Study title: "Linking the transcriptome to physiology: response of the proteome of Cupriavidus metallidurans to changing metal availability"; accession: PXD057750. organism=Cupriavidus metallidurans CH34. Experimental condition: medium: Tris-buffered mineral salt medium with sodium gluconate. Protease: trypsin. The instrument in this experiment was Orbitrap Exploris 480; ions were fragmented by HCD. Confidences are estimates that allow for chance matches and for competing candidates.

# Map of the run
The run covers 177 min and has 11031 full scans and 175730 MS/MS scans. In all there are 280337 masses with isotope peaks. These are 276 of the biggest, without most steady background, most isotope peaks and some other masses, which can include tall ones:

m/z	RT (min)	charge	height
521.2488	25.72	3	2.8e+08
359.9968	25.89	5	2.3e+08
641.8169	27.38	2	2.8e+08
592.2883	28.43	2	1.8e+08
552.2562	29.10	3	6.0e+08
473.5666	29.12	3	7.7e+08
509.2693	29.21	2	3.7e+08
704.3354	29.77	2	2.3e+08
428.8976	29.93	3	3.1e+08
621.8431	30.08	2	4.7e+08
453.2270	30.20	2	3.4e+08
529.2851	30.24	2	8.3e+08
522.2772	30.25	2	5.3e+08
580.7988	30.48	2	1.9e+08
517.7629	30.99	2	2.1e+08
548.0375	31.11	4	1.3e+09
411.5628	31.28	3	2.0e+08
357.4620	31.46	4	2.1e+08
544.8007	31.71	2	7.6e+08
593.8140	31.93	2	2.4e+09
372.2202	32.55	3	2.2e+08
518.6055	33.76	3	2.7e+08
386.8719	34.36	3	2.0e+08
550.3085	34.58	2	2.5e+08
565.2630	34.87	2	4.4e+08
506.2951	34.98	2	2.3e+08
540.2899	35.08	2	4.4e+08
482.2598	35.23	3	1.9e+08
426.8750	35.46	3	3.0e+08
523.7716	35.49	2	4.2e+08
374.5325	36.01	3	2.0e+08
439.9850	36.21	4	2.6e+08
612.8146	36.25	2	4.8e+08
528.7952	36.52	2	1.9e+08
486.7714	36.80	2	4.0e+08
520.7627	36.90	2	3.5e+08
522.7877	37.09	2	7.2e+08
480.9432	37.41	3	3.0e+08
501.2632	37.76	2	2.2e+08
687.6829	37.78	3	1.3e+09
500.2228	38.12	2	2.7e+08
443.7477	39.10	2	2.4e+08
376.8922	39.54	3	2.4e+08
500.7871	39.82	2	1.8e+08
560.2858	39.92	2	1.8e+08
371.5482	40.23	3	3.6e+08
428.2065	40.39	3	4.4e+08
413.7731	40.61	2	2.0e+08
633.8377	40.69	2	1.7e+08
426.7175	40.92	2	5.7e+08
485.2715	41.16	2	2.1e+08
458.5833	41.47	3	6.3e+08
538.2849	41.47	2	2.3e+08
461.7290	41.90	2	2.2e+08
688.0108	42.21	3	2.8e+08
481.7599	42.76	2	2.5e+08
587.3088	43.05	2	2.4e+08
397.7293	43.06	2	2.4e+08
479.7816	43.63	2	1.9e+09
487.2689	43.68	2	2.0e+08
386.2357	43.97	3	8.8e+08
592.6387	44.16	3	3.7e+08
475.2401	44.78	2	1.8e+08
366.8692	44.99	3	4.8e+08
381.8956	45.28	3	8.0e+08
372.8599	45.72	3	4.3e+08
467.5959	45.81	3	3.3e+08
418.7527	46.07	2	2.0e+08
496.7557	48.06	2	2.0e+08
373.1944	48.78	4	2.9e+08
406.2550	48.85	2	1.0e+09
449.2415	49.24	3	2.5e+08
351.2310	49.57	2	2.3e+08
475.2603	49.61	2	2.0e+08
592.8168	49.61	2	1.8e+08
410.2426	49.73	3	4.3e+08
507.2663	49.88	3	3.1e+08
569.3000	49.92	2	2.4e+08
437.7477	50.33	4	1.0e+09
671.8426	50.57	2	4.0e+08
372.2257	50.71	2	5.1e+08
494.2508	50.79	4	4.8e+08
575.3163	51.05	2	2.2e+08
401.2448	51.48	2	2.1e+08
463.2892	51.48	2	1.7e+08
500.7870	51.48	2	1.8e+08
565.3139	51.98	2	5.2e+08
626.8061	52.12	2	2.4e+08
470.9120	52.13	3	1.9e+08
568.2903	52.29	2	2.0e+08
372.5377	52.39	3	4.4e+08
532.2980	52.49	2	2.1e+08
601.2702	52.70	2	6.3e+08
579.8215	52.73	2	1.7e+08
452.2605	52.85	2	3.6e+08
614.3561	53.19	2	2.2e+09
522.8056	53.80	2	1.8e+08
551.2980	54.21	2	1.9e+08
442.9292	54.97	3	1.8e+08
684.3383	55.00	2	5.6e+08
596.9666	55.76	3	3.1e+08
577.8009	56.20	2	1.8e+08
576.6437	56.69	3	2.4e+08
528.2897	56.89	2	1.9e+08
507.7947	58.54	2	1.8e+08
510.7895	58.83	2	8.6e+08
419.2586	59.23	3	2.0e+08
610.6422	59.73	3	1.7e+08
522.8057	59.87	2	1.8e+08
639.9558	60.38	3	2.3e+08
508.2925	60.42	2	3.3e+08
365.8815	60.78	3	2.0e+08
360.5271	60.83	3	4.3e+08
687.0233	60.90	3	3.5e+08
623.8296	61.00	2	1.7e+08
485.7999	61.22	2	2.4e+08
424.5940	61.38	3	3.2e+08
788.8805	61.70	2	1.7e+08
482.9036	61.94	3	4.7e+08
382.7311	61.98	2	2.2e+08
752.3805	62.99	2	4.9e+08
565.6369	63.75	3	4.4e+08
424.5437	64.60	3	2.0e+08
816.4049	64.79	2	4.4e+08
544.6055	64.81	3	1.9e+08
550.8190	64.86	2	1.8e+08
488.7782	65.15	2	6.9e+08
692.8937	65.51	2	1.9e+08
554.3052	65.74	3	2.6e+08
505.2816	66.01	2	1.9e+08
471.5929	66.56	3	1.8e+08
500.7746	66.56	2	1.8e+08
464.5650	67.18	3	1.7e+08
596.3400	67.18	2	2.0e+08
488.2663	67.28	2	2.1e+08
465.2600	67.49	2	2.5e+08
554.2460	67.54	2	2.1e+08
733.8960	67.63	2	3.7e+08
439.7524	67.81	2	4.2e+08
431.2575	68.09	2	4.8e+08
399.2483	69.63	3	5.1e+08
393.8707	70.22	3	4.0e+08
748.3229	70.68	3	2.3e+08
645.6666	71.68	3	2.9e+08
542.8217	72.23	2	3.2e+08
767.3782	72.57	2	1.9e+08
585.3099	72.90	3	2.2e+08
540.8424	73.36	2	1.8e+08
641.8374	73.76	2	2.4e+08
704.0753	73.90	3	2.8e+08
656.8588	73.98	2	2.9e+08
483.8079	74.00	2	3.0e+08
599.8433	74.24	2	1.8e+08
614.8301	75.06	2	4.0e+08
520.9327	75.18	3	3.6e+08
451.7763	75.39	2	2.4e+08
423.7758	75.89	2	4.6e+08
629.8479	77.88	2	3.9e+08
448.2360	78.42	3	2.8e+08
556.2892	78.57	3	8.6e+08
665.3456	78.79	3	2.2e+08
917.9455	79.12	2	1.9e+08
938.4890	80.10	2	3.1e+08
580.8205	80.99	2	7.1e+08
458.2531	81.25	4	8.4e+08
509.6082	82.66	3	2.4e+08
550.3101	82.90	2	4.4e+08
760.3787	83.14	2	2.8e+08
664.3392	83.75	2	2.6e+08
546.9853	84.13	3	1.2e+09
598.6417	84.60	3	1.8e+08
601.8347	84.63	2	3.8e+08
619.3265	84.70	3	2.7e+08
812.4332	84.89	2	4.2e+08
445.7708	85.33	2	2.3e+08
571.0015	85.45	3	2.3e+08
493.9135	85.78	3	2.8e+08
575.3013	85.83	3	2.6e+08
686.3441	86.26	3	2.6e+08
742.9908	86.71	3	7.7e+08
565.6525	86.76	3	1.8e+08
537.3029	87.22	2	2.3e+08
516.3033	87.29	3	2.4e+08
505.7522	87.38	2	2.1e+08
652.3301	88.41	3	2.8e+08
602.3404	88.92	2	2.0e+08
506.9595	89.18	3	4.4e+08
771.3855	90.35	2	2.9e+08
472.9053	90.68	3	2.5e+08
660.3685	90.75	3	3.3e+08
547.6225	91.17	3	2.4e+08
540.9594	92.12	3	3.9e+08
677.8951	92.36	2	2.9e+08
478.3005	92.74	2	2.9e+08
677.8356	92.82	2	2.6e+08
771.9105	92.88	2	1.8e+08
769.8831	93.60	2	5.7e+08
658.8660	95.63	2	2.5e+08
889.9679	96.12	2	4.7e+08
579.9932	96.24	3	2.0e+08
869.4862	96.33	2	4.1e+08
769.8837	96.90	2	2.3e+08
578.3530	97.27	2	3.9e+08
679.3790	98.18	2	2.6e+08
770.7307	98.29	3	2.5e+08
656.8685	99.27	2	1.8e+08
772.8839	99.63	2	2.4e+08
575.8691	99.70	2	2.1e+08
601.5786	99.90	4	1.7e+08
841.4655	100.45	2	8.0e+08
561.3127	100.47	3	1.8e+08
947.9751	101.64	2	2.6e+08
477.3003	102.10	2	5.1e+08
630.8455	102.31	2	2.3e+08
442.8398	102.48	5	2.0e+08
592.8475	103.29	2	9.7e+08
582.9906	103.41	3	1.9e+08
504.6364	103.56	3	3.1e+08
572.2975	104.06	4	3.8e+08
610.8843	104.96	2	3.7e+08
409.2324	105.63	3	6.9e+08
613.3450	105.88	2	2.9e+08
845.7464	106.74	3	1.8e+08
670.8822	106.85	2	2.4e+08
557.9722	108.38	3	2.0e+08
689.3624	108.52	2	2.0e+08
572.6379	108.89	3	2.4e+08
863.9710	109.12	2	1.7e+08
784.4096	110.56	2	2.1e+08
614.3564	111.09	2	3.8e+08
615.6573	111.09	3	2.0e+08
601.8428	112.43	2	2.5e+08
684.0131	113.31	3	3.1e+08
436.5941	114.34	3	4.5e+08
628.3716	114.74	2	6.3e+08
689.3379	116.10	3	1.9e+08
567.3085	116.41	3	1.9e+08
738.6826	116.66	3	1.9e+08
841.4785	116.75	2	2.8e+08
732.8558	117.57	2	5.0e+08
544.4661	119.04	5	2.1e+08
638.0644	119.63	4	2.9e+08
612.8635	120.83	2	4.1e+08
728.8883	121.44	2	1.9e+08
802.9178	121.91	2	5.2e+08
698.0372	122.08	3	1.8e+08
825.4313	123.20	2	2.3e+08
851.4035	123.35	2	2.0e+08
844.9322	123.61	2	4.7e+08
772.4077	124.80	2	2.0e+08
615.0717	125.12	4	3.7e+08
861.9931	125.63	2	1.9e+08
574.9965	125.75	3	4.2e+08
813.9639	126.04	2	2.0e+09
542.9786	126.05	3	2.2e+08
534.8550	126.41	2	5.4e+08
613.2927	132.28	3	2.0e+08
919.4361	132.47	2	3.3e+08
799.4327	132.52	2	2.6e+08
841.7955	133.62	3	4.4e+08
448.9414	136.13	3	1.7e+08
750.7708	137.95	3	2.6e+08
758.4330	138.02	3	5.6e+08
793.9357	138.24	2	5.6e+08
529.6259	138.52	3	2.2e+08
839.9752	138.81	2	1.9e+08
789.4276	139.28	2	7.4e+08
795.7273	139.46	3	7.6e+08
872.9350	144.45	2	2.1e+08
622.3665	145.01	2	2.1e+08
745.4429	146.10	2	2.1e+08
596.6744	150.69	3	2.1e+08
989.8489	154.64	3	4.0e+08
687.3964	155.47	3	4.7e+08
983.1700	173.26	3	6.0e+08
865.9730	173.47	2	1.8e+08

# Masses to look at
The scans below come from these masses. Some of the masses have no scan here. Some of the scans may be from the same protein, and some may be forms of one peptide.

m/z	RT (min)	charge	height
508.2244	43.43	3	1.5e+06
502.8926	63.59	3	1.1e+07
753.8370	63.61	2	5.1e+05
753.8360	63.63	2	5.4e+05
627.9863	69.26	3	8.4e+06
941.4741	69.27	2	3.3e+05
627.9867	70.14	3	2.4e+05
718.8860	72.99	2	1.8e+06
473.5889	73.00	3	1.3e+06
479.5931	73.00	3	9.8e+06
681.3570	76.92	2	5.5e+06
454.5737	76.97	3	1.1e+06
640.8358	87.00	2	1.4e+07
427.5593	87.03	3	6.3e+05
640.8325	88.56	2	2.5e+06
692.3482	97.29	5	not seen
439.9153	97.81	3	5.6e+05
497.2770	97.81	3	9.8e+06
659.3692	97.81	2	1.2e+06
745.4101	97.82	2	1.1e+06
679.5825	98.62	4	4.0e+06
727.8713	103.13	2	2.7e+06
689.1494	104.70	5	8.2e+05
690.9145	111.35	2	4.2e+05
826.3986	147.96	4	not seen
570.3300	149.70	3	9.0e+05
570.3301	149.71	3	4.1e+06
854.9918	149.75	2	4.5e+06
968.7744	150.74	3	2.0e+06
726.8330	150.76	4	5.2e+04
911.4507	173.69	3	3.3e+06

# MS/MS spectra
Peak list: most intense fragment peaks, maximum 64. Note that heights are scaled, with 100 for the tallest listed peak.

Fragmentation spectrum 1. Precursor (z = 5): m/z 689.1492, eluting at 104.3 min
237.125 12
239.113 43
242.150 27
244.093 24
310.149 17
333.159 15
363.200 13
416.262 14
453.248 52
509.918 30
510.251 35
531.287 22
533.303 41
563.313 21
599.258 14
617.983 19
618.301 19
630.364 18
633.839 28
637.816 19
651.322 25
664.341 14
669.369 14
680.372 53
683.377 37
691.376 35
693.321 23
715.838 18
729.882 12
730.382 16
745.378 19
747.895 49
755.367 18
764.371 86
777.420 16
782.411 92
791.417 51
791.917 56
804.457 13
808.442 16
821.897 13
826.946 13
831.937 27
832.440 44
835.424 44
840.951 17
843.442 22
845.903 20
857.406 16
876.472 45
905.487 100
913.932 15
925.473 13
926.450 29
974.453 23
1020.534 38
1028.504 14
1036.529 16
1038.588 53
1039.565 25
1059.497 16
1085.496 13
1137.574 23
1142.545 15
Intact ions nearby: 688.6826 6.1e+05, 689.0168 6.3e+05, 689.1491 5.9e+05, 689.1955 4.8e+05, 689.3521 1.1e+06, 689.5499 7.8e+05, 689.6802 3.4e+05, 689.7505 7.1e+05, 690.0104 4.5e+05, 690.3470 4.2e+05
First choice: RVVQFLASHPMVESVAYPELESHPDYELAK
Match probability: 90%
Protein: O-Acetylhomoserine sulfhydrylase (metY, Q1LPA6)
Fragment ions: 782.41 is b14-H2O(2+) | 764.37 is y13(2+) | 791.92 is b14(2+) 13C | 1038.59 is b9 | 791.42 is b14(2+) | 747.90 is b13(2+) | 876.47 is b16(2+) | 835.42 is y7 | 832.44 is b15-NH3(2+) | 683.38 is b12(2+) | 510.25 is y13(3+) 13C | 509.92 is y13(3+) | 633.84 is b11(2+) | 831.94 is b15-H2O(2+) | 651.32 is y11(2+) | 974.45 is y17(2+) | 693.32 is int. PELESH | 845.90 is y14(2+) | 618.30 is y27(5+) | 630.36 is b5 | 755.37 is y13-H2O(2+) | 715.84 is y12(2+) | 840.95 is b15(2+) | 1059.50 is y9

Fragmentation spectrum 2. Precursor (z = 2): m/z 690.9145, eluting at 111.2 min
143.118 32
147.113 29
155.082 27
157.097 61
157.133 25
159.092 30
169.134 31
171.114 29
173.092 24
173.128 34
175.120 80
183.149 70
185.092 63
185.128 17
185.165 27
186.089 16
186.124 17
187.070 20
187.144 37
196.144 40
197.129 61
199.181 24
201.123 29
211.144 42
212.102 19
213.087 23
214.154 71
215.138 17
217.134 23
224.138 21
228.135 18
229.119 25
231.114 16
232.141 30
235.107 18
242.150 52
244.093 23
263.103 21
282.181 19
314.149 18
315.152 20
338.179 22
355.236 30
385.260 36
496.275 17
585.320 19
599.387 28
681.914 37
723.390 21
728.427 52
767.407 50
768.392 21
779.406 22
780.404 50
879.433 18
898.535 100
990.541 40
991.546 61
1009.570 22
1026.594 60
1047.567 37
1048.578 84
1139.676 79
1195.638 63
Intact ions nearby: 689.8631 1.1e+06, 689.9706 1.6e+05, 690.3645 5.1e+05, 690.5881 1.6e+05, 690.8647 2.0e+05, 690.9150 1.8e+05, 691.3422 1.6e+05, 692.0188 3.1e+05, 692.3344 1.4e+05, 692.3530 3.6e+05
First choice: QLLQGIETLPLR
Match probability: 99%
Protein: O-Acetylhomoserine sulfhydrylase (metY, Q1LPA6)
Fragment ions: 898.54 is y8 | 175.12 is y1 | 1139.68 is y10 | 214.15 is a2 | 1026.59 is y9 | 728.43 is y6 | 242.15 is b2 | 681.91 is parent-H2O(2+) | 385.26 is y3 | 355.24 is b3 | 599.39 is y5 | 1009.57 is y9-NH3 | 224.14 is b2-H2O

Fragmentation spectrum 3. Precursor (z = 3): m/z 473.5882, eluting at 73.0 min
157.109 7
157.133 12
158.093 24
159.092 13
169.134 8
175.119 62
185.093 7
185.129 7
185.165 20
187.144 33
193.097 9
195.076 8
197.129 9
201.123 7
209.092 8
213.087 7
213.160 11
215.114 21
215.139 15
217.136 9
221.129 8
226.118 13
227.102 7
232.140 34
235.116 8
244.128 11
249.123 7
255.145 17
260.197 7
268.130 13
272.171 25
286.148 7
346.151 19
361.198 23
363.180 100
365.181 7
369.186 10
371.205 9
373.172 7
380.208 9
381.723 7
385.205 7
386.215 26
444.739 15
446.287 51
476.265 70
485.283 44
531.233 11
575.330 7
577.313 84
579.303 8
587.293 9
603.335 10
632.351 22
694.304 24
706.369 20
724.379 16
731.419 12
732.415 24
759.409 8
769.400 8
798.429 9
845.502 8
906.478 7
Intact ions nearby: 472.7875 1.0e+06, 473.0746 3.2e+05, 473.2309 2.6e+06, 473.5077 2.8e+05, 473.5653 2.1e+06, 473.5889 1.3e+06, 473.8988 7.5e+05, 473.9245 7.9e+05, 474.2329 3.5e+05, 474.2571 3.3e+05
First choice: RFGIET[Dehydrated]TFVNPR
Match probability: 45%
Runners-up: RFGIETT[Dehydrated]FVNPR (prob. 45%)
Protein: O-Acetylhomoserine sulfhydrylase (metY, Q1LPA6)
Fragment ions (best match): 175.12 is y1 | 485.28 is y4 | 386.22 is y3 | 272.17 is y2 | 158.09 is y1-NH3 | 361.20 is b3 | 632.35 is y5 | 255.15 is y2-NH3 | 369.19 is y3-NH3 | 798.43 is y7-H2O | 769.40 is b7-H2O | 385.21 is b7-H2O(2+) | 157.11 is y1-H2O

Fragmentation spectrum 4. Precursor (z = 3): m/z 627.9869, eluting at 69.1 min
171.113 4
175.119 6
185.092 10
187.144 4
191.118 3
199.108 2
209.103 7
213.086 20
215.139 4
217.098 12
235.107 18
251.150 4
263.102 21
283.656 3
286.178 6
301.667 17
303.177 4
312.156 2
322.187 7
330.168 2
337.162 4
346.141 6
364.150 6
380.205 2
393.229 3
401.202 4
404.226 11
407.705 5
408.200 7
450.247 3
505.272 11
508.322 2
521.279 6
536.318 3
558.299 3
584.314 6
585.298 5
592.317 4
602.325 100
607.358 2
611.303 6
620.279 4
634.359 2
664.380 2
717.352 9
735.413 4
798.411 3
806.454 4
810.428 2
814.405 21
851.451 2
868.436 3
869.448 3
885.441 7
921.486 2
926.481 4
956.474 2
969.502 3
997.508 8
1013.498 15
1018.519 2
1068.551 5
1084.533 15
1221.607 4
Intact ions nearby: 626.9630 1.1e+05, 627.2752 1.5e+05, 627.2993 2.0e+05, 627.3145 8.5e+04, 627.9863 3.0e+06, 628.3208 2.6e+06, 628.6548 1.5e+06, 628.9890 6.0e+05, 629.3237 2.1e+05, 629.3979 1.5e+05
First choice: FDTLALHAGAAPDPTTGAR
Match probability: 99%
Protein: O-Acetylhomoserine sulfhydrylase (metY, Q1LPA6)
Fragment ions: 602.33 is y6 | 814.41 is y8 | 263.10 is b2 | 213.09 is int. PD | 235.11 is a2 | 301.67 is y6(2+) | 1013.50 is y11 | 1084.53 is y12 | 404.23 is y4 | 505.27 is y5 | 185.09 is int. PD-CO | 717.35 is y7 | 997.51 is b10 | 885.44 is y9 | 209.10 is int. HA | 322.19 is int. ALH | 584.31 is y6-H2O | 175.12 is y1 | 611.30 is y13(2+) | 364.15 is b3 | 286.18 is int. TLA | 346.14 is b3-H2O | 1068.55 is b11 | 407.71 is y8(2+) | 585.30 is y6-NH3 | 1221.61 is y13 | 926.48 is b9 | 215.14 is int. TL | 187.14 is int. TL-CO | 251.15 is int. LH | 337.16 is int. HAGA | 303.18 is y3 | 401.20 is int. DTLA | 171.11 is int. PT-CO | 798.41 is b7 | 869.45 is b8 | 312.16 is int. DTL-H2O | 199.11 is int. PT | 956.47 is y10 | 330.17 is int. DTL | 810.43 is y17(2+)

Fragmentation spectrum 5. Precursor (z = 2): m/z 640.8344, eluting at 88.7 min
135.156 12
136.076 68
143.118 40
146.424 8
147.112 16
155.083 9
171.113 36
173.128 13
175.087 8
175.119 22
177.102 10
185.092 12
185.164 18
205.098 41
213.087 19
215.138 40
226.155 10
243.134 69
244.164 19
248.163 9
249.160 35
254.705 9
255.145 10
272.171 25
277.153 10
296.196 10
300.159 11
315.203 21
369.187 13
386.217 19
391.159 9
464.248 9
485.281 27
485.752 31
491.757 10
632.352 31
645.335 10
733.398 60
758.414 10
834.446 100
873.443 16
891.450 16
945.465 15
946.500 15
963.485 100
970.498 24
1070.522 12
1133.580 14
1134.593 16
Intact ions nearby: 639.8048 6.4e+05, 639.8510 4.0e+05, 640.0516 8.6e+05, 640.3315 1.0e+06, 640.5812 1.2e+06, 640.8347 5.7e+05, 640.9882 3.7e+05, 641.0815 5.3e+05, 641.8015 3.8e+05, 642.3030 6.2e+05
First choice: FGIETTFVNPR
Match probability: 99%
Protein: O-Acetylhomoserine sulfhydrylase (metY, Q1LPA6)
Fragment ions: 834.45 is y7 | 963.49 is y8 | 243.13 is int. IE | 733.40 is y6 | 205.10 is b2 | 143.12 is int. GI-CO | 215.14 is int. IE-CO | 171.11 is int. GI | 632.35 is y5 | 485.28 is y4 | 272.17 is y2 | 175.12 is y1 | 386.22 is y3 | 1134.59 is y10 13C | 1133.58 is y10 | 369.19 is y3-NH3 | 255.15 is y2-NH3 | 177.10 is a2

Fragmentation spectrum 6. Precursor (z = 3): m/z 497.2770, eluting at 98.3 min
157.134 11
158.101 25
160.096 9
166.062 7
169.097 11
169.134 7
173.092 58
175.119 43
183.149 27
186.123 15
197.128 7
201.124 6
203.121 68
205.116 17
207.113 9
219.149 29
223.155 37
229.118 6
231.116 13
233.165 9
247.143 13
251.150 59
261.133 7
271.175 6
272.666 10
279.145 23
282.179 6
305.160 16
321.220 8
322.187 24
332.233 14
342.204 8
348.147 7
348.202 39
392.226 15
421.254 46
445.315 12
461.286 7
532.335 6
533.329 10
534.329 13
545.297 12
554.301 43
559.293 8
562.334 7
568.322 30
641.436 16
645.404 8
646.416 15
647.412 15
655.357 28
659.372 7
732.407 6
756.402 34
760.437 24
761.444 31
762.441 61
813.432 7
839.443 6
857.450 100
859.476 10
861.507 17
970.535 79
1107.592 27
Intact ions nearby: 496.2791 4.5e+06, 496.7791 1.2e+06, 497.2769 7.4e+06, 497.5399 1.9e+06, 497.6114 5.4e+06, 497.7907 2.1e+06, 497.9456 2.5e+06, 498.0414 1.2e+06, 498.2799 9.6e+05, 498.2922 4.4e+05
First choice: ATPIHLTTSFVFR
Match probability: 99%
Protein: O-Acetylhomoserine sulfhydrylase (metY, Q1LPA6)
Fragment ions: 857.45 is y7 | 970.54 is y8 | 251.15 is int. IH | 173.09 is b2 | 421.25 is y3 | 554.30 is y9(2+) | 175.12 is y1 | 348.20 is int. PIH | 223.16 is int. IH-CO | 756.40 is y6 | 568.32 is y4 | 219.15 is int. FV-CO | 655.36 is y5 | 1107.59 is y9 | 322.19 is y2 | 305.16 is y2-NH3 | 247.14 is int. FV | 545.30 is y9-H2O(2+) | 659.37 is y11(2+) | 461.29 is int. PIHL | 562.33 is int. PIHLT | 839.44 is y7-H2O

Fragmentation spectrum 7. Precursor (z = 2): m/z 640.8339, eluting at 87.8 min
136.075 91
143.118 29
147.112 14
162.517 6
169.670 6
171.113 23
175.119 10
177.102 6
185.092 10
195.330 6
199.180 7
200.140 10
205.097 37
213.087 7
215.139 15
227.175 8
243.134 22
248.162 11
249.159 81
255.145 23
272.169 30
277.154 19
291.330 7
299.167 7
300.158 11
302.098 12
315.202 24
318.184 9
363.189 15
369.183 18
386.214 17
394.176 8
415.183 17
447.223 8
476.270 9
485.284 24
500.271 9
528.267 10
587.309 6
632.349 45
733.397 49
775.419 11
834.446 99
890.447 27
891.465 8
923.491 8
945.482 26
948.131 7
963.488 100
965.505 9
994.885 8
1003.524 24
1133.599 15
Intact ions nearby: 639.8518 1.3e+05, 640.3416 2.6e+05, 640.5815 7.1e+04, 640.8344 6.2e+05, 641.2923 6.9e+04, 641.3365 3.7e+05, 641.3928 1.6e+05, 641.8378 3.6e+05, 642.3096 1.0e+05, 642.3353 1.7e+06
The same precursor as scan 5. The peaks in common include scan 5's y2, y3, y4, y5, y6, y7, y8 and y10.
First choice: FGIETTFVNPR
Match probability: 99%
Protein: O-Acetylhomoserine sulfhydrylase (metY, Q1LPA6)
Fragment ions: 963.49 is y8 | 834.45 is y7 | 733.40 is y6 | 632.35 is y5 | 205.10 is b2 | 272.17 is y2 | 143.12 is int. GI-CO | 945.48 is y8-H2O | 485.28 is y4 | 255.15 is y2-NH3 | 171.11 is int. GI | 243.13 is int. IE | 369.18 is y3-NH3 | 386.21 is y3 | 215.14 is int. IE-CO | 1133.60 is y10 | 300.16 is int. GIE | 175.12 is y1 | 318.18 is b3 | 447.22 is b4 | 177.10 is a2

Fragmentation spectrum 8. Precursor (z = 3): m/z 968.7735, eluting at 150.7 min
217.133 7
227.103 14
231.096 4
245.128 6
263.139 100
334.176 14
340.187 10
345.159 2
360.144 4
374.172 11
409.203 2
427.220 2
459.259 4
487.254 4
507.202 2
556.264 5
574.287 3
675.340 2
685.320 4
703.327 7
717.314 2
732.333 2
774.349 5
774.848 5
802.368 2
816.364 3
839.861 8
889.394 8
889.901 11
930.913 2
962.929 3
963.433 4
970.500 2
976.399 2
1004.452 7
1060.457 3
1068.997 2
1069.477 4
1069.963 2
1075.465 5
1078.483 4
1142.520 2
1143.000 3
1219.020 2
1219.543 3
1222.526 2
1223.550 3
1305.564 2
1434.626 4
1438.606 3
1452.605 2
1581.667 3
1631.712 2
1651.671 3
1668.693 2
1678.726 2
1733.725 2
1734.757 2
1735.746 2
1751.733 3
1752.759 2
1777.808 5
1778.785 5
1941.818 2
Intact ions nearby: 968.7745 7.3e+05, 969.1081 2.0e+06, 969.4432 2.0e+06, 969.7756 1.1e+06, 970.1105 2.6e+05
First choice: FPELSEPYEGFHNMVFTEESTVAPF
Match probability: 99%
Protein: O-Acetylhomoserine sulfhydrylase (metY, Q1LPA6)
Fragment ions: 263.14 is y2 | 334.18 is y3 | 227.10 is int. PE | 374.17 is b3 | 889.90 is b15(2+) 13C | 340.19 is int. PEL | 889.39 is b15(2+) | 839.86 is b14(2+) | 703.33 is b6 | 217.13 is a2 | 1004.45 is b17-H2O(2+) | 245.13 is b2 | 774.85 is b13(2+) 13C | 556.26 is int. PELSE | 1777.81 is b15 | 774.35 is b13(2+) | 685.32 is b6-H2O | 963.43 is b8 | 487.25 is b4 | 459.26 is a4 | 231.10 is int. TE | 1069.48 is b18-NH3(2+) | 574.29 is b5 | 962.93 is b16(2+) | 1678.73 is b14 | 717.31 is b12(2+) | 1142.52 is b19(2+) | 427.22 is int. PELS | 345.16 is int. NMV

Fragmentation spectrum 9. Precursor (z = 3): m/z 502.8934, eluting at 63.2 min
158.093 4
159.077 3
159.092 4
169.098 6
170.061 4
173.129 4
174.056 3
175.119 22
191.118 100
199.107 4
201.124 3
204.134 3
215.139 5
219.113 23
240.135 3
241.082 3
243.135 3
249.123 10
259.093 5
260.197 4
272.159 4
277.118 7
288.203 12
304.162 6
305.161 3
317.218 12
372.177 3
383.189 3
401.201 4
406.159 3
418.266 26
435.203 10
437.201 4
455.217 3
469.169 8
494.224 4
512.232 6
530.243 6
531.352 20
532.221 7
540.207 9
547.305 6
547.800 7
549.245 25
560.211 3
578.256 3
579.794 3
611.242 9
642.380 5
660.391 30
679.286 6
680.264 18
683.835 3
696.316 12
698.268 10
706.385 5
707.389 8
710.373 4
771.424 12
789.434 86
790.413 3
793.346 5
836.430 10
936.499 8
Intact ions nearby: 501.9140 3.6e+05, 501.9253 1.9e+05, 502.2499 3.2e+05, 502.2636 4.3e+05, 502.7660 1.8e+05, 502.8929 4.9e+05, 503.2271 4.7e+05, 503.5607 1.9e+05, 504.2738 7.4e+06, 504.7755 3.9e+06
First choice: DSEHAASLFNMER
Match probability: 99%
Protein: O-Acetylhomoserine sulfhydrylase (metY, Q1LPA6)
Fragment ions: 549.25 is y4 | 175.12 is y1 | 680.26 is b7-H2O | 696.32 is y5 | 435.20 is y3 | 698.27 is b7 | 540.21 is b5 | 611.24 is b6 | 469.17 is b4 | 532.22 is y4-NH3 | 679.29 is y5-NH3 | 304.16 is y2 | 793.35 is b8-H2O | 272.16 is int. ASL | 158.09 is y1-NH3

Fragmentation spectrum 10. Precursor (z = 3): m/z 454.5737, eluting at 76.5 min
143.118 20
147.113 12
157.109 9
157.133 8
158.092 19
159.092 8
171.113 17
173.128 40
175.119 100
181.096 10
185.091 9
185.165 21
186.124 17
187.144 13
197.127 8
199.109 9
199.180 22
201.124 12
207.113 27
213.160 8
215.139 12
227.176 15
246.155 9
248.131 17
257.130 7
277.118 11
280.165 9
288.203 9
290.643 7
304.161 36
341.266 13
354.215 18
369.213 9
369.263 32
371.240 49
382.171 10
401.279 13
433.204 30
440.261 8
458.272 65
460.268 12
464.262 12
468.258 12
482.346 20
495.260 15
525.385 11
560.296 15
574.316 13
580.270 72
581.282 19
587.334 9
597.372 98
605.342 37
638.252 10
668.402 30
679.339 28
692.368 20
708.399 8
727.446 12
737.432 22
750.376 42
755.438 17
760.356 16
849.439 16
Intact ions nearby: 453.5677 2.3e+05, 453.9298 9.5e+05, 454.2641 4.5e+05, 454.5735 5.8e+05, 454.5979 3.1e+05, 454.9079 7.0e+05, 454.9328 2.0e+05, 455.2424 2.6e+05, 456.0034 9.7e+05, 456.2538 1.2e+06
First choice: ISNPTVAVFEER
Match probability: 99%
Protein: O-Acetylhomoserine sulfhydrylase (metY, Q1LPA6)
Fragment ions: 175.12 is y1 | 580.27 is y4 | 750.38 is y6 | 173.13 is a2 | 304.16 is y2 | 433.20 is y3 | 679.34 is y5 | 158.09 is y1-NH3 | 849.44 is y7 | 495.26 is b5-H2O | 201.12 is b2 | 369.21 is int. PTVA | 157.11 is y1-H2O | 290.64 is y4(2+)

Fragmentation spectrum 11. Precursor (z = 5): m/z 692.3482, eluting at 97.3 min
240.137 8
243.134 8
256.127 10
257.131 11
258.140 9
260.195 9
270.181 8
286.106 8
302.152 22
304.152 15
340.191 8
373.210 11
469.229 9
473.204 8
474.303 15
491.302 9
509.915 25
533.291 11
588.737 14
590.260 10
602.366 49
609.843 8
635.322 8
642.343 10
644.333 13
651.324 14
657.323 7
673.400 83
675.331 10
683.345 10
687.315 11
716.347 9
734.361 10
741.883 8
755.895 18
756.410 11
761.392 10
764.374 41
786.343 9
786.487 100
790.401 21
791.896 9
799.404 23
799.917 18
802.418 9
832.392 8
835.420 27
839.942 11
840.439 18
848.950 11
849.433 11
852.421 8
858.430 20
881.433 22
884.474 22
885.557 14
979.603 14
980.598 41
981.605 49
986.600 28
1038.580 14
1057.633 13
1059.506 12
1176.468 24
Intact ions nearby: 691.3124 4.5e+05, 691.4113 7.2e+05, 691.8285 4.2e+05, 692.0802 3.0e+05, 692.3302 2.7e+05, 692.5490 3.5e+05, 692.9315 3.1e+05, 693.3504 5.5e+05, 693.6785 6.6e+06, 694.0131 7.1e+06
Against scan 1, the neutral mass is about 16.00 Da heavier. Shared peaks include that scan's b9, y7, y9, y11(2+), y13(2+) and y13(3+). Moved by the same mass, divided by the ion's charge: that scan's b13(2+) to 755.90, b14(2+) to 799.40, b15(2+) to 848.95, b16(2+) to 884.47.
First choice: RVVQFLASHPM[Oxidation]VESVAYPELESHPDYELAK
Match probability: 90%
Protein: O-Acetylhomoserine sulfhydrylase (metY, Q1LPA6)
Fragment ions: 764.37 is y13(2+) | 835.42 is y7 | 509.92 is y13(3+) | 799.40 is b14(2+) | 884.47 is b16(2+) | 881.43 is y15(2+) | 790.40 is b14-H2O(2+) | 755.90 is b13(2+) | 840.44 is b15-NH3(2+) | 651.32 is y11(2+) | 1038.58 is b9 | 644.33 is b17(3+) | 1059.51 is y9 | 839.94 is b15-H2O(2+) | 848.95 is b15(2+) | 469.23 is int. PELE | 473.20 is int. PM[Oxidation]VE

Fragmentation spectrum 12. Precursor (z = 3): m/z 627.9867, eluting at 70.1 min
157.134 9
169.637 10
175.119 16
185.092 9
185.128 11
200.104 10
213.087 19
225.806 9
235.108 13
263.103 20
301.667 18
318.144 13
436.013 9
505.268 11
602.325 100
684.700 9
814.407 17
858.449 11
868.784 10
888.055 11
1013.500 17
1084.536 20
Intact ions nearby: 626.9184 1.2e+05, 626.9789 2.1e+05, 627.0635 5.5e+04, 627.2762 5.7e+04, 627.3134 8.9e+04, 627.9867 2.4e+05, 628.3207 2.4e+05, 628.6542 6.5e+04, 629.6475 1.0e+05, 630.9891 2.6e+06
The same precursor as scan 4. Shared peaks include that scan's b2, y1, y5, y6, y6(2+), y8, y11 and y12.
First choice: FDTLALHAGAAPDPTTGAR
Match probability: 90%
Protein: O-Acetylhomoserine sulfhydrylase (metY, Q1LPA6)
Fragment ions: 602.33 is y6 | 1084.54 is y12 | 263.10 is b2 | 213.09 is int. PD | 301.67 is y6(2+) | 1013.50 is y11 | 814.41 is y8 | 175.12 is y1 | 235.11 is a2 | 505.27 is y5 | 185.13 is int. LA | 200.10 is int. AGA | 185.09 is int. PD-CO | 157.13 is int. LA-CO

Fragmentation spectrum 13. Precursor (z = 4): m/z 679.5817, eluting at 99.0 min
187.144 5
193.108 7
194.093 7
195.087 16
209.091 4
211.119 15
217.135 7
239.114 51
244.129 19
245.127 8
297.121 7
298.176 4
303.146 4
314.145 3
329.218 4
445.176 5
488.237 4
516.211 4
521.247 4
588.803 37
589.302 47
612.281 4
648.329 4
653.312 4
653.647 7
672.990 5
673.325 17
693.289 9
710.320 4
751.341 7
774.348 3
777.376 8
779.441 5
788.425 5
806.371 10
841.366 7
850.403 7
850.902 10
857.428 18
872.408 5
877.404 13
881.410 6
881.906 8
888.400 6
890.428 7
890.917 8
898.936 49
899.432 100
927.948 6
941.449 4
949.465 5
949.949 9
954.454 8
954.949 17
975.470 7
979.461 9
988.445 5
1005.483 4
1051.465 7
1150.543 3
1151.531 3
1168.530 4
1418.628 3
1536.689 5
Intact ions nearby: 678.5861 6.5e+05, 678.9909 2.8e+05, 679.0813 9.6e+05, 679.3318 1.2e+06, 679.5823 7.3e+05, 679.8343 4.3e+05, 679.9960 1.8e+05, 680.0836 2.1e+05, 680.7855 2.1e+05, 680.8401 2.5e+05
First choice: unidentified

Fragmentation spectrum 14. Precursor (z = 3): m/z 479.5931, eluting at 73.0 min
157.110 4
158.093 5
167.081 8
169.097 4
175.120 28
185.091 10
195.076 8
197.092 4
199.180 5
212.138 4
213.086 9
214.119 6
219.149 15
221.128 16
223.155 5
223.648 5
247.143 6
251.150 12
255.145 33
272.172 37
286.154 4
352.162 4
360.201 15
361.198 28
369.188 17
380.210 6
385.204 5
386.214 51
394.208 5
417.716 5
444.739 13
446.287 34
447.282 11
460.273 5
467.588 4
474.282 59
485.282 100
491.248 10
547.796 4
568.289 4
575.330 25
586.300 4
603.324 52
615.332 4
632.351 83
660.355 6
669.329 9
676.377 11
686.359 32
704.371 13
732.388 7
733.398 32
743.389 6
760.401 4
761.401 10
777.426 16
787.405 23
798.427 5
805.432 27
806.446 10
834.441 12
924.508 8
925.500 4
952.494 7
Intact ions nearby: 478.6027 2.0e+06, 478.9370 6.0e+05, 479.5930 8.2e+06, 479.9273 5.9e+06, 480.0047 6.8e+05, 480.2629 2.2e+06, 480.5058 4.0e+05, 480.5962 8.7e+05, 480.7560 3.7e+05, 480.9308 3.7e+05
Relative to scan 5, this peptide measures about 156.10 Da heavier. Recurring here: scan 5's y1, y2, y3, y4, y5, y6 and y7. Moved by the same mass: that scan's b2 to 361.20 (b3 here).
First choice: RFGIETTFVNPR
Match probability: 99%
Protein: O-Acetylhomoserine sulfhydrylase (metY, Q1LPA6)
Fragment ions: 485.28 is y4 | 632.35 is y5 | 474.28 is b4 | 603.32 is b5 | 386.21 is y3 | 272.17 is y2 | 446.29 is a4 | 255.15 is y2-NH3 | 733.40 is y6 | 686.36 is b6-H2O | 361.20 is b3 | 175.12 is y1 | 575.33 is a5 | 787.41 is b7-H2O | 369.19 is y3-NH3 | 219.15 is int. FV-CO | 704.37 is b6 | 834.44 is y7 | 676.38 is a6 | 952.49 is b8 | 214.12 is int. VN | 247.14 is int. FV | 394.21 is b7-H2O(2+) | 158.09 is y1-NH3 | 586.30 is b5-NH3 | 157.11 is y1-H2O

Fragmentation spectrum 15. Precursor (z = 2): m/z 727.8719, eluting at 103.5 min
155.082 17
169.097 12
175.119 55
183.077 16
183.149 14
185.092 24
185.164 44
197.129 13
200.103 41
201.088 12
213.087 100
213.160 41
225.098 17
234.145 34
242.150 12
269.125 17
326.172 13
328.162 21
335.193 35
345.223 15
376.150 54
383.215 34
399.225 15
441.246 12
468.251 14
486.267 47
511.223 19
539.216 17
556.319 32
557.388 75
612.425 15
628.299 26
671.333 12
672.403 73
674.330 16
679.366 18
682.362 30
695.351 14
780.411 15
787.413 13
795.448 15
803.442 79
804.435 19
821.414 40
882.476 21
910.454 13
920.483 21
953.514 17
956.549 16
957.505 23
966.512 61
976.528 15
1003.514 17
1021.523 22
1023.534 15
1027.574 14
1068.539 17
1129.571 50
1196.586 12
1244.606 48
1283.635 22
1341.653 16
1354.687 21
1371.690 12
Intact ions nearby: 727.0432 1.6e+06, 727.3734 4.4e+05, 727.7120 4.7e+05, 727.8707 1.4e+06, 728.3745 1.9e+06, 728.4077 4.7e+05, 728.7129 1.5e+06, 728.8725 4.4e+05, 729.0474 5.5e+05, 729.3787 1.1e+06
First choice: no peptide assigned

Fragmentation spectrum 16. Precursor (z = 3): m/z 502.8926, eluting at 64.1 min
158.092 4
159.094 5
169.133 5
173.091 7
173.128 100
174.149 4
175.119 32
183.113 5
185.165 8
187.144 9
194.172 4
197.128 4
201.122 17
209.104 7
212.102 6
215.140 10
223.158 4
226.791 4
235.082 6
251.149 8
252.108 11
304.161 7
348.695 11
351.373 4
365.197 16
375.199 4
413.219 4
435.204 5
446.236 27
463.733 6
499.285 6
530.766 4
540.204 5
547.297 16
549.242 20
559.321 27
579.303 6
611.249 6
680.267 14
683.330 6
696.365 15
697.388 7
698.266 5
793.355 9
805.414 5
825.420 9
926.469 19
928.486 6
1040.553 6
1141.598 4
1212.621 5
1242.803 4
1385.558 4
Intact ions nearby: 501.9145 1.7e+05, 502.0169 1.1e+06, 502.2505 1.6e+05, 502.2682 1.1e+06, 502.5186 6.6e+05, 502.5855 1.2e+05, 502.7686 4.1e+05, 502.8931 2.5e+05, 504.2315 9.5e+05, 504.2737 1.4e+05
The same precursor as scan 9. Recurring here: scan 9's b5, b6, b7, y1, y2, y3 and y4.
First choice: DSEHAASLFNMER
Match probability: 99%
Protein: O-Acetylhomoserine sulfhydrylase (metY, Q1LPA6)
Fragment ions: 175.12 is y1 | 549.24 is y4 | 680.27 is b7-H2O | 793.36 is b8-H2O | 304.16 is y2 | 611.25 is b6 | 540.20 is b5 | 435.20 is y3 | 698.27 is b7 | 158.09 is y1-NH3
Likely interfering peptide: SLINHAGTATLTEHLAAER, charge 4, m/z 502.02; its peaks: 201.12 is b2 | 375.20 is y3 | 446.24 is y4 | 559.32 is y5 | 825.42 is y7 | 926.47 is y8

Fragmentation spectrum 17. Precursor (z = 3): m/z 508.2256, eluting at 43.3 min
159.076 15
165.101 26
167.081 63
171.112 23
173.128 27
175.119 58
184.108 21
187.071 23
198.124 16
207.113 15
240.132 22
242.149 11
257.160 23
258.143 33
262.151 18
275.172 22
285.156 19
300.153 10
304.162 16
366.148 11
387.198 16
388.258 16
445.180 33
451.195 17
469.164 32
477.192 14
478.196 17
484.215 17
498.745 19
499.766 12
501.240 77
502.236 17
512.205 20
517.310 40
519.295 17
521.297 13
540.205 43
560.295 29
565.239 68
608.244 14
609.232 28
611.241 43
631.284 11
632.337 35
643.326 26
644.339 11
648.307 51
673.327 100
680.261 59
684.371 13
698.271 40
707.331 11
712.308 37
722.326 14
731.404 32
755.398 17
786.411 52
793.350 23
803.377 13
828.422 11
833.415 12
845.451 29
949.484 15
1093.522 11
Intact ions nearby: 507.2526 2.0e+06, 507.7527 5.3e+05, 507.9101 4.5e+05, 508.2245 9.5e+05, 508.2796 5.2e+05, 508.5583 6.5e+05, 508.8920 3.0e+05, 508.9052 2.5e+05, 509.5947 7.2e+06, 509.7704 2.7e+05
Against scan 9, the neutral mass is about 16.00 Da heavier. The peaks in common include scan 9's b4, b5, b6, b7, y1 and y2. Shifted by that mass: scan 9's y3 to 451.20, y4 to 565.24, y5 to 712.31.
First choice: DSEHAASLFNM[Oxidation]ER
Match probability: 99%
Protein: O-Acetylhomoserine sulfhydrylase (metY, Q1LPA6)
Fragment ions: 501.24 is y4-CH4SO | 565.24 is y4 | 680.26 is b7-H2O | 175.12 is y1 | 648.31 is y5-CH4SO | 611.24 is b6 | 540.21 is b5 | 698.27 is b7 | 712.31 is y5 | 469.16 is b4 | 793.35 is b8-H2O | 512.21 is a5 | 451.20 is y3 | 304.16 is y2 | 387.20 is y3-CH4SO

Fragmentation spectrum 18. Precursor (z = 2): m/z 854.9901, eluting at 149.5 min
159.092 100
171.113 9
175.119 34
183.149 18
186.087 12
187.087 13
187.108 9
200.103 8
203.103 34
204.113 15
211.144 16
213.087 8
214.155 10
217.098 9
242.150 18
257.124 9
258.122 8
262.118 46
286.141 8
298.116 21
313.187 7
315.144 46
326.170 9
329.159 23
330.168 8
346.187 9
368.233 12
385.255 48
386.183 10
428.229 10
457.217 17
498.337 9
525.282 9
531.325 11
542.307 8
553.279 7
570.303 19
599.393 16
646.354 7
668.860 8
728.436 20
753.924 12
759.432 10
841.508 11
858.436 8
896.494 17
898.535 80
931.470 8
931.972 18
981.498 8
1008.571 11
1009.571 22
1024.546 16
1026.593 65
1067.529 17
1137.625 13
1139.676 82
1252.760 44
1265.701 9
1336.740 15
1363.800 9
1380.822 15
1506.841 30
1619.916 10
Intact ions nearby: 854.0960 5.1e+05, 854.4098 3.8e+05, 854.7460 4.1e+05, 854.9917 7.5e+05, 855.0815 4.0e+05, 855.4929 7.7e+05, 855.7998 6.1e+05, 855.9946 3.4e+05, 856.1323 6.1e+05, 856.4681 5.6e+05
Relative to scan 2, this peptide measures about 328.15 Da heavier. The peaks in common include scan 2's y1, y3, y5, y6, y8, y9 and y10. Moved by the same mass: that scan's b2 to 570.30 (b5 here).
First choice: AAWQLLQGIETLPLR
Match probability: 99%
Protein: O-Acetylhomoserine sulfhydrylase (metY, Q1LPA6)
Fragment ions: 159.09 is W immonium | 1139.68 is y10 | 898.54 is y8 | 1026.59 is y9 | 385.26 is y3 | 315.14 is int. WQ | 1252.76 is y11 | 175.12 is y1 | 329.16 is b3 | 1009.57 is y9-NH3 | 728.44 is y6 | 570.30 is b5 | 242.15 is int. QL | 183.15 is int. LP-CO | 457.22 is b4 | 599.39 is y5 | 211.14 is int. LP | 1380.82 is y12 | 368.23 is y3-NH3 | 186.09 is int. QG | 1008.57 is y9-H2O | 841.51 is y7 | 386.18 is int. AWQ | 1619.92 is y14-H2O | 214.16 is int. QL-CO | 428.23 is int. WQL | 171.11 is int. GI | 1363.80 is y12-NH3 | 498.34 is y4 | 542.31 is a5 | 258.12 is int. AW | 553.28 is b5-NH3

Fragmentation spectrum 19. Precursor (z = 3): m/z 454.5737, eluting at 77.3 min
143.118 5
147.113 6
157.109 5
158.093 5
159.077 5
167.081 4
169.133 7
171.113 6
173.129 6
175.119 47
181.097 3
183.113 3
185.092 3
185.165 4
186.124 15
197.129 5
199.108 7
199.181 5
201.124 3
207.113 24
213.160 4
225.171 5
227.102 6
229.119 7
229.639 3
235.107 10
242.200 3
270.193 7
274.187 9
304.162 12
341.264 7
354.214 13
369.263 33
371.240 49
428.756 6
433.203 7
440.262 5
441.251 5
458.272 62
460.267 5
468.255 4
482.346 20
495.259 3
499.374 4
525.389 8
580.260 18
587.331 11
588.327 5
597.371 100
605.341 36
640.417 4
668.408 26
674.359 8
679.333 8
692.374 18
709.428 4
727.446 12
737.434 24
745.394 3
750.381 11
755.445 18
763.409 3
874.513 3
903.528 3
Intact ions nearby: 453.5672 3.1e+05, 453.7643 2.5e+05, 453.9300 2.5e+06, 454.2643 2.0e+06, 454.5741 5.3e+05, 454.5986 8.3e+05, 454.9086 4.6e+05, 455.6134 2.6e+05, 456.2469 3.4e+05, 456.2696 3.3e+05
The same precursor as scan 10. The peaks in common include scan 10's b2, y1, y2, y3, y5 and y6.
First choice: ISNPTVAVFEER
Match probability: 90%
Protein: O-Acetylhomoserine sulfhydrylase (metY, Q1LPA6)
Fragment ions: 175.12 is y1 | 304.16 is y2 | 750.38 is y6 | 679.33 is y5 | 433.20 is y3 | 173.13 is a2 | 158.09 is y1-NH3 | 157.11 is y1-H2O | 183.11 is b2-H2O | 495.26 is b5-H2O | 201.12 is b2

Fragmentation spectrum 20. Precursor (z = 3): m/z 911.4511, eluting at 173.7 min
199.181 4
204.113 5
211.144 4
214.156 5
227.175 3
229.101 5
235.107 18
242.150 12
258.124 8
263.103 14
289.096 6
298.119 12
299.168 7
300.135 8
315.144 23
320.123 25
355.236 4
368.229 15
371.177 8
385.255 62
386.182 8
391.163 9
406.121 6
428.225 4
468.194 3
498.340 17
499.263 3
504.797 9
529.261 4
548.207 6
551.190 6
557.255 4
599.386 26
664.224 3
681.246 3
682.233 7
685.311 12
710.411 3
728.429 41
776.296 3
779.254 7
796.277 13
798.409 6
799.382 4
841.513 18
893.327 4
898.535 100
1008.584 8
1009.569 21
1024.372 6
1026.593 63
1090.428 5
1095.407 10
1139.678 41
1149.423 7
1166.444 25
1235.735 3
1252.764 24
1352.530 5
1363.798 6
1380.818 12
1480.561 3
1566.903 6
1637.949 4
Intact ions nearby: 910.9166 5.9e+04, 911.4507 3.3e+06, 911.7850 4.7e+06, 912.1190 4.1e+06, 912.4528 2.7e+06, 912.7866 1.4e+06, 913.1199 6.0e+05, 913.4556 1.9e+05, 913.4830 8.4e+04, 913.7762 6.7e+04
Relative to scan 18, this peptide measures about 1023.37 Da heavier. The peaks in common include scan 18's y5, y6, y7, y8, y9, y10, y11 and y12. Moved by the same mass: that scan's b3 to 1352.53 (b12 here).
First choice: DFGAC[Carbamidomethyl]MNPMAAWQLLQGIETLPLR
Match probability: 99%
Protein: O-Acetylhomoserine sulfhydrylase (metY, Q1LPA6)
Fragment ions: 898.54 is y8 | 1026.59 is y9 | 385.26 is y3 | 728.43 is y6 | 1139.68 is y10 | 599.39 is y5 | 1166.44 is b11 | 320.12 is b3 | 1252.76 is y11 | 315.14 is int. WQ | 1009.57 is y9-NH3 | 235.11 is a2 | 841.51 is y7 | 498.34 is y4 | 368.23 is y3-NH3 | 263.10 is b2 | 796.28 is b7 | 685.31 is int. PMAAWQ | 242.15 is int. QL | 1380.82 is y12 | 1095.41 is b10 | 391.16 is b4 | 504.80 is y9-H2O(2+) | 258.12 is int. AW | 371.18 is int. PMAA | 300.14 is int. PMA | 1008.58 is y9-H2O | 386.18 is int. AWQ | 682.23 is b6 | 779.25 is b7-NH3 | 1149.42 is b11-NH3 | 551.19 is b5 | 406.12 is int. C[Carbamidomethyl]MN | 1566.90 is y13 | 289.10 is int. GAC[Carbamidomethyl] | 1024.37 is b9 | 1363.80 is y12-NH3 | 1352.53 is b12 | 214.16 is int. QL-CO | 229.10 is int. PM | 557.26 is int. PMAAW | 211.14 is int. LP | 355.24 is int. QLL | 1637.95 is y14 | 893.33 is b8 | 199.18 is int. LL-CO | 1235.74 is y11-NH3 | 227.18 is int. LL | 499.26 is int. AWQL | 664.22 is b6-H2O

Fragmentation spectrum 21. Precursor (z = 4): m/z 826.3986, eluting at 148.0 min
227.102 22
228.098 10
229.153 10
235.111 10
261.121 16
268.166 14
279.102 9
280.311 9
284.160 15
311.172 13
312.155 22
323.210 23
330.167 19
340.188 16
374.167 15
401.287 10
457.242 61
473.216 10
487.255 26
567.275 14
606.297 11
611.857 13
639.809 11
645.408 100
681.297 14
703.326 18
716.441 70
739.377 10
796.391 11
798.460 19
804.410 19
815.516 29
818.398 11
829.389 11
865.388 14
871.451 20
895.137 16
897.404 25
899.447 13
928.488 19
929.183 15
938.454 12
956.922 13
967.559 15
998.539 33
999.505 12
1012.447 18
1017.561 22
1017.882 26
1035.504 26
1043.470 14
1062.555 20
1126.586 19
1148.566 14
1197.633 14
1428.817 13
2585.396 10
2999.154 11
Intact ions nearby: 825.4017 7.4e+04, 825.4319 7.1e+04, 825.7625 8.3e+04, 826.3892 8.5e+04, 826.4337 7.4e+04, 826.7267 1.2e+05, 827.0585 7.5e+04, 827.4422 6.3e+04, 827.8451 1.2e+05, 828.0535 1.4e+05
Compared with scan 8, this peptide measures about 398.27 Da heavier. The peaks in common include scan 8's b3, b4 and b6.
First choice: FPELSEPYEGFHNM[Oxidation]VFTEESTVAPFLLR
Match probability: 90%
Protein: O-Acetylhomoserine sulfhydrylase (metY, Q1LPA6)
Fragment ions: 645.41 is y5 | 716.44 is y6 | 815.52 is y7 | 487.26 is b4 | 897.40 is b15(2+) | 323.21 is y5(2+) | 312.16 is int. ELS-H2O | 330.17 is int. ELS | 703.33 is b6 | 1012.45 is b17-H2O(2+) | 340.19 is int. PEL | 374.17 is b3 | 268.17 is int. VAP | 401.29 is y3

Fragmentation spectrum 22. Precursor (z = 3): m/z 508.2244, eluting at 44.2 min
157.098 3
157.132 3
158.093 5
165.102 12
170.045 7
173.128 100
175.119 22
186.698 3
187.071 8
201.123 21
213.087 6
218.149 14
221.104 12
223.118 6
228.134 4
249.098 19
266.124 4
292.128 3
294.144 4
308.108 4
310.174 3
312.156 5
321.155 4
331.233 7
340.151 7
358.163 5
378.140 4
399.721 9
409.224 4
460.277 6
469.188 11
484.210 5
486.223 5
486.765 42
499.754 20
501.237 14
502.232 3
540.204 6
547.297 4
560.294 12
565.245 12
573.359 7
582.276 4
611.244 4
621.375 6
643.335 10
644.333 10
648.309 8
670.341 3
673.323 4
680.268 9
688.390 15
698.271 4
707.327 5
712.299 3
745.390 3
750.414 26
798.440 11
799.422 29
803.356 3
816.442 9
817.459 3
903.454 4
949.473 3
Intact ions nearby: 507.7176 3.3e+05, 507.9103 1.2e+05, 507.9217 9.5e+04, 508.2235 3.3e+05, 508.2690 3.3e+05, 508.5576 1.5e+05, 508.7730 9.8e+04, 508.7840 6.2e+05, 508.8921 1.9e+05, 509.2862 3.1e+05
The same precursor as scan 17. The peaks in common include that scan's b5, b6, b7, y1, y4 and y5.
First choice: DSEHAASLFNM[Oxidation]ER
Match probability: 90%
Protein: O-Acetylhomoserine sulfhydrylase (metY, Q1LPA6)
Fragment ions: 175.12 is y1 | 501.24 is y4-CH4SO | 565.25 is y4 | 680.27 is b7-H2O | 648.31 is y5-CH4SO | 540.20 is b5 | 158.09 is y1-NH3 | 611.24 is b6 | 698.27 is b7 | 712.30 is y5

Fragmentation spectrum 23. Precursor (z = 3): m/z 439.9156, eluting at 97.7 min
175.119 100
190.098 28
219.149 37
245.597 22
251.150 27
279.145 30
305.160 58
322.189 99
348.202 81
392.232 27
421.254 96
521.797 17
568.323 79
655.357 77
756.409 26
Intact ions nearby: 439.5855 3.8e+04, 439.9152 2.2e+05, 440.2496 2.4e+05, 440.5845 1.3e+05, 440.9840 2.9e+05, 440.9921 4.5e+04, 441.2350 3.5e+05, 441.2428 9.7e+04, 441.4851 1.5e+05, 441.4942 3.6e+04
Compared with scan 6, the neutral mass is about 172.08 Da lighter. The two peak together, so the shorter may have broken off the longer in the ion source. The peaks in common include scan 6's y1, y2, y3, y4, y5 and y6.
First choice: PIHLTTSFVFR
Match probability: 99%
Protein: O-Acetylhomoserine sulfhydrylase (metY, Q1LPA6)
Fragment ions: 175.12 is y1 | 322.19 is y2 | 421.25 is y3 | 348.20 is b3 | 568.32 is y4 | 655.36 is y5 | 305.16 is y2-NH3 | 251.15 is int. IH | 756.41 is y6

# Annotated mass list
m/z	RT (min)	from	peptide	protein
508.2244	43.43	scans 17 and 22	DSEHAASLFNM[Oxidation]ER	metY
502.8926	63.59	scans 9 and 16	DSEHAASLFNMER	metY
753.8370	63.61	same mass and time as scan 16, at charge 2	DSEHAASLFNMER	metY
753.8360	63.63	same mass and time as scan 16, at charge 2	DSEHAASLFNMER	metY
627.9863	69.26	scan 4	FDTLALHAGAAPDPTTGAR	metY
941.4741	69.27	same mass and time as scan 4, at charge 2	FDTLALHAGAAPDPTTGAR	metY
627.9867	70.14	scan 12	FDTLALHAGAAPDPTTGAR	metY
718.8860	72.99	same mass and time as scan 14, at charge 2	RFGIETTFVNPR	metY
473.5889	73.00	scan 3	RFGIET[Dehydrated]TFVNPR (site uncertain)	metY
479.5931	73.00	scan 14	RFGIETTFVNPR	metY
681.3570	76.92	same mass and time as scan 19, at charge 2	ISNPTVAVFEER	metY
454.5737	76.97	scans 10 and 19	ISNPTVAVFEER	metY
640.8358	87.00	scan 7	FGIETTFVNPR	metY
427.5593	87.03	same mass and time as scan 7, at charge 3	FGIETTFVNPR	metY
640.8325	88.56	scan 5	FGIETTFVNPR	metY
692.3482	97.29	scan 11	RVVQFLASHPM[Oxidation]VESVAYPELESHPDYELAK	metY
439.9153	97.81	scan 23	PIHLTTSFVFR	metY
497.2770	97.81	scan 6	ATPIHLTTSFVFR	metY
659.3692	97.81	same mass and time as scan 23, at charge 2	PIHLTTSFVFR	metY
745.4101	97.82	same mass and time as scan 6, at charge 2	ATPIHLTTSFVFR	metY
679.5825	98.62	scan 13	no label	-
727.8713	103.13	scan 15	no label	-
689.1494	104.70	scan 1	RVVQFLASHPMVESVAYPELESHPDYELAK	metY
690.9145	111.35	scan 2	QLLQGIETLPLR	metY
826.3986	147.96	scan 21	FPELSEPYEGFHNM[Oxidation]VFTEESTVAPFLLR	metY
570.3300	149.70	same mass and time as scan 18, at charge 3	AAWQLLQGIETLPLR	metY
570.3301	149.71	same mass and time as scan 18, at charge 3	AAWQLLQGIETLPLR	metY
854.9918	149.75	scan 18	AAWQLLQGIETLPLR	metY
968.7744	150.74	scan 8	FPELSEPYEGFHNMVFTEESTVAPF	metY
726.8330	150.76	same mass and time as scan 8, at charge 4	FPELSEPYEGFHNMVFTEESTVAPF	metY
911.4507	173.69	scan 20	DFGAC[Carbamidomethyl]MNPMAAWQLLQGIETLPLR	metY

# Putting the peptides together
- Scans 1, 2, 3, 4, 5, 6, 7, 8, 9, 10, 11, 12, 14, 16, 17, 18, 19, 20, 21, 22 and 23: 13 peptides of O-Acetylhomoserine sulfhydrylase (metY, Q1LPA6). These scans cover residues 23-67, 75-86, 140-151, 251-278, 286-309 and 319-348 of its 450 residues.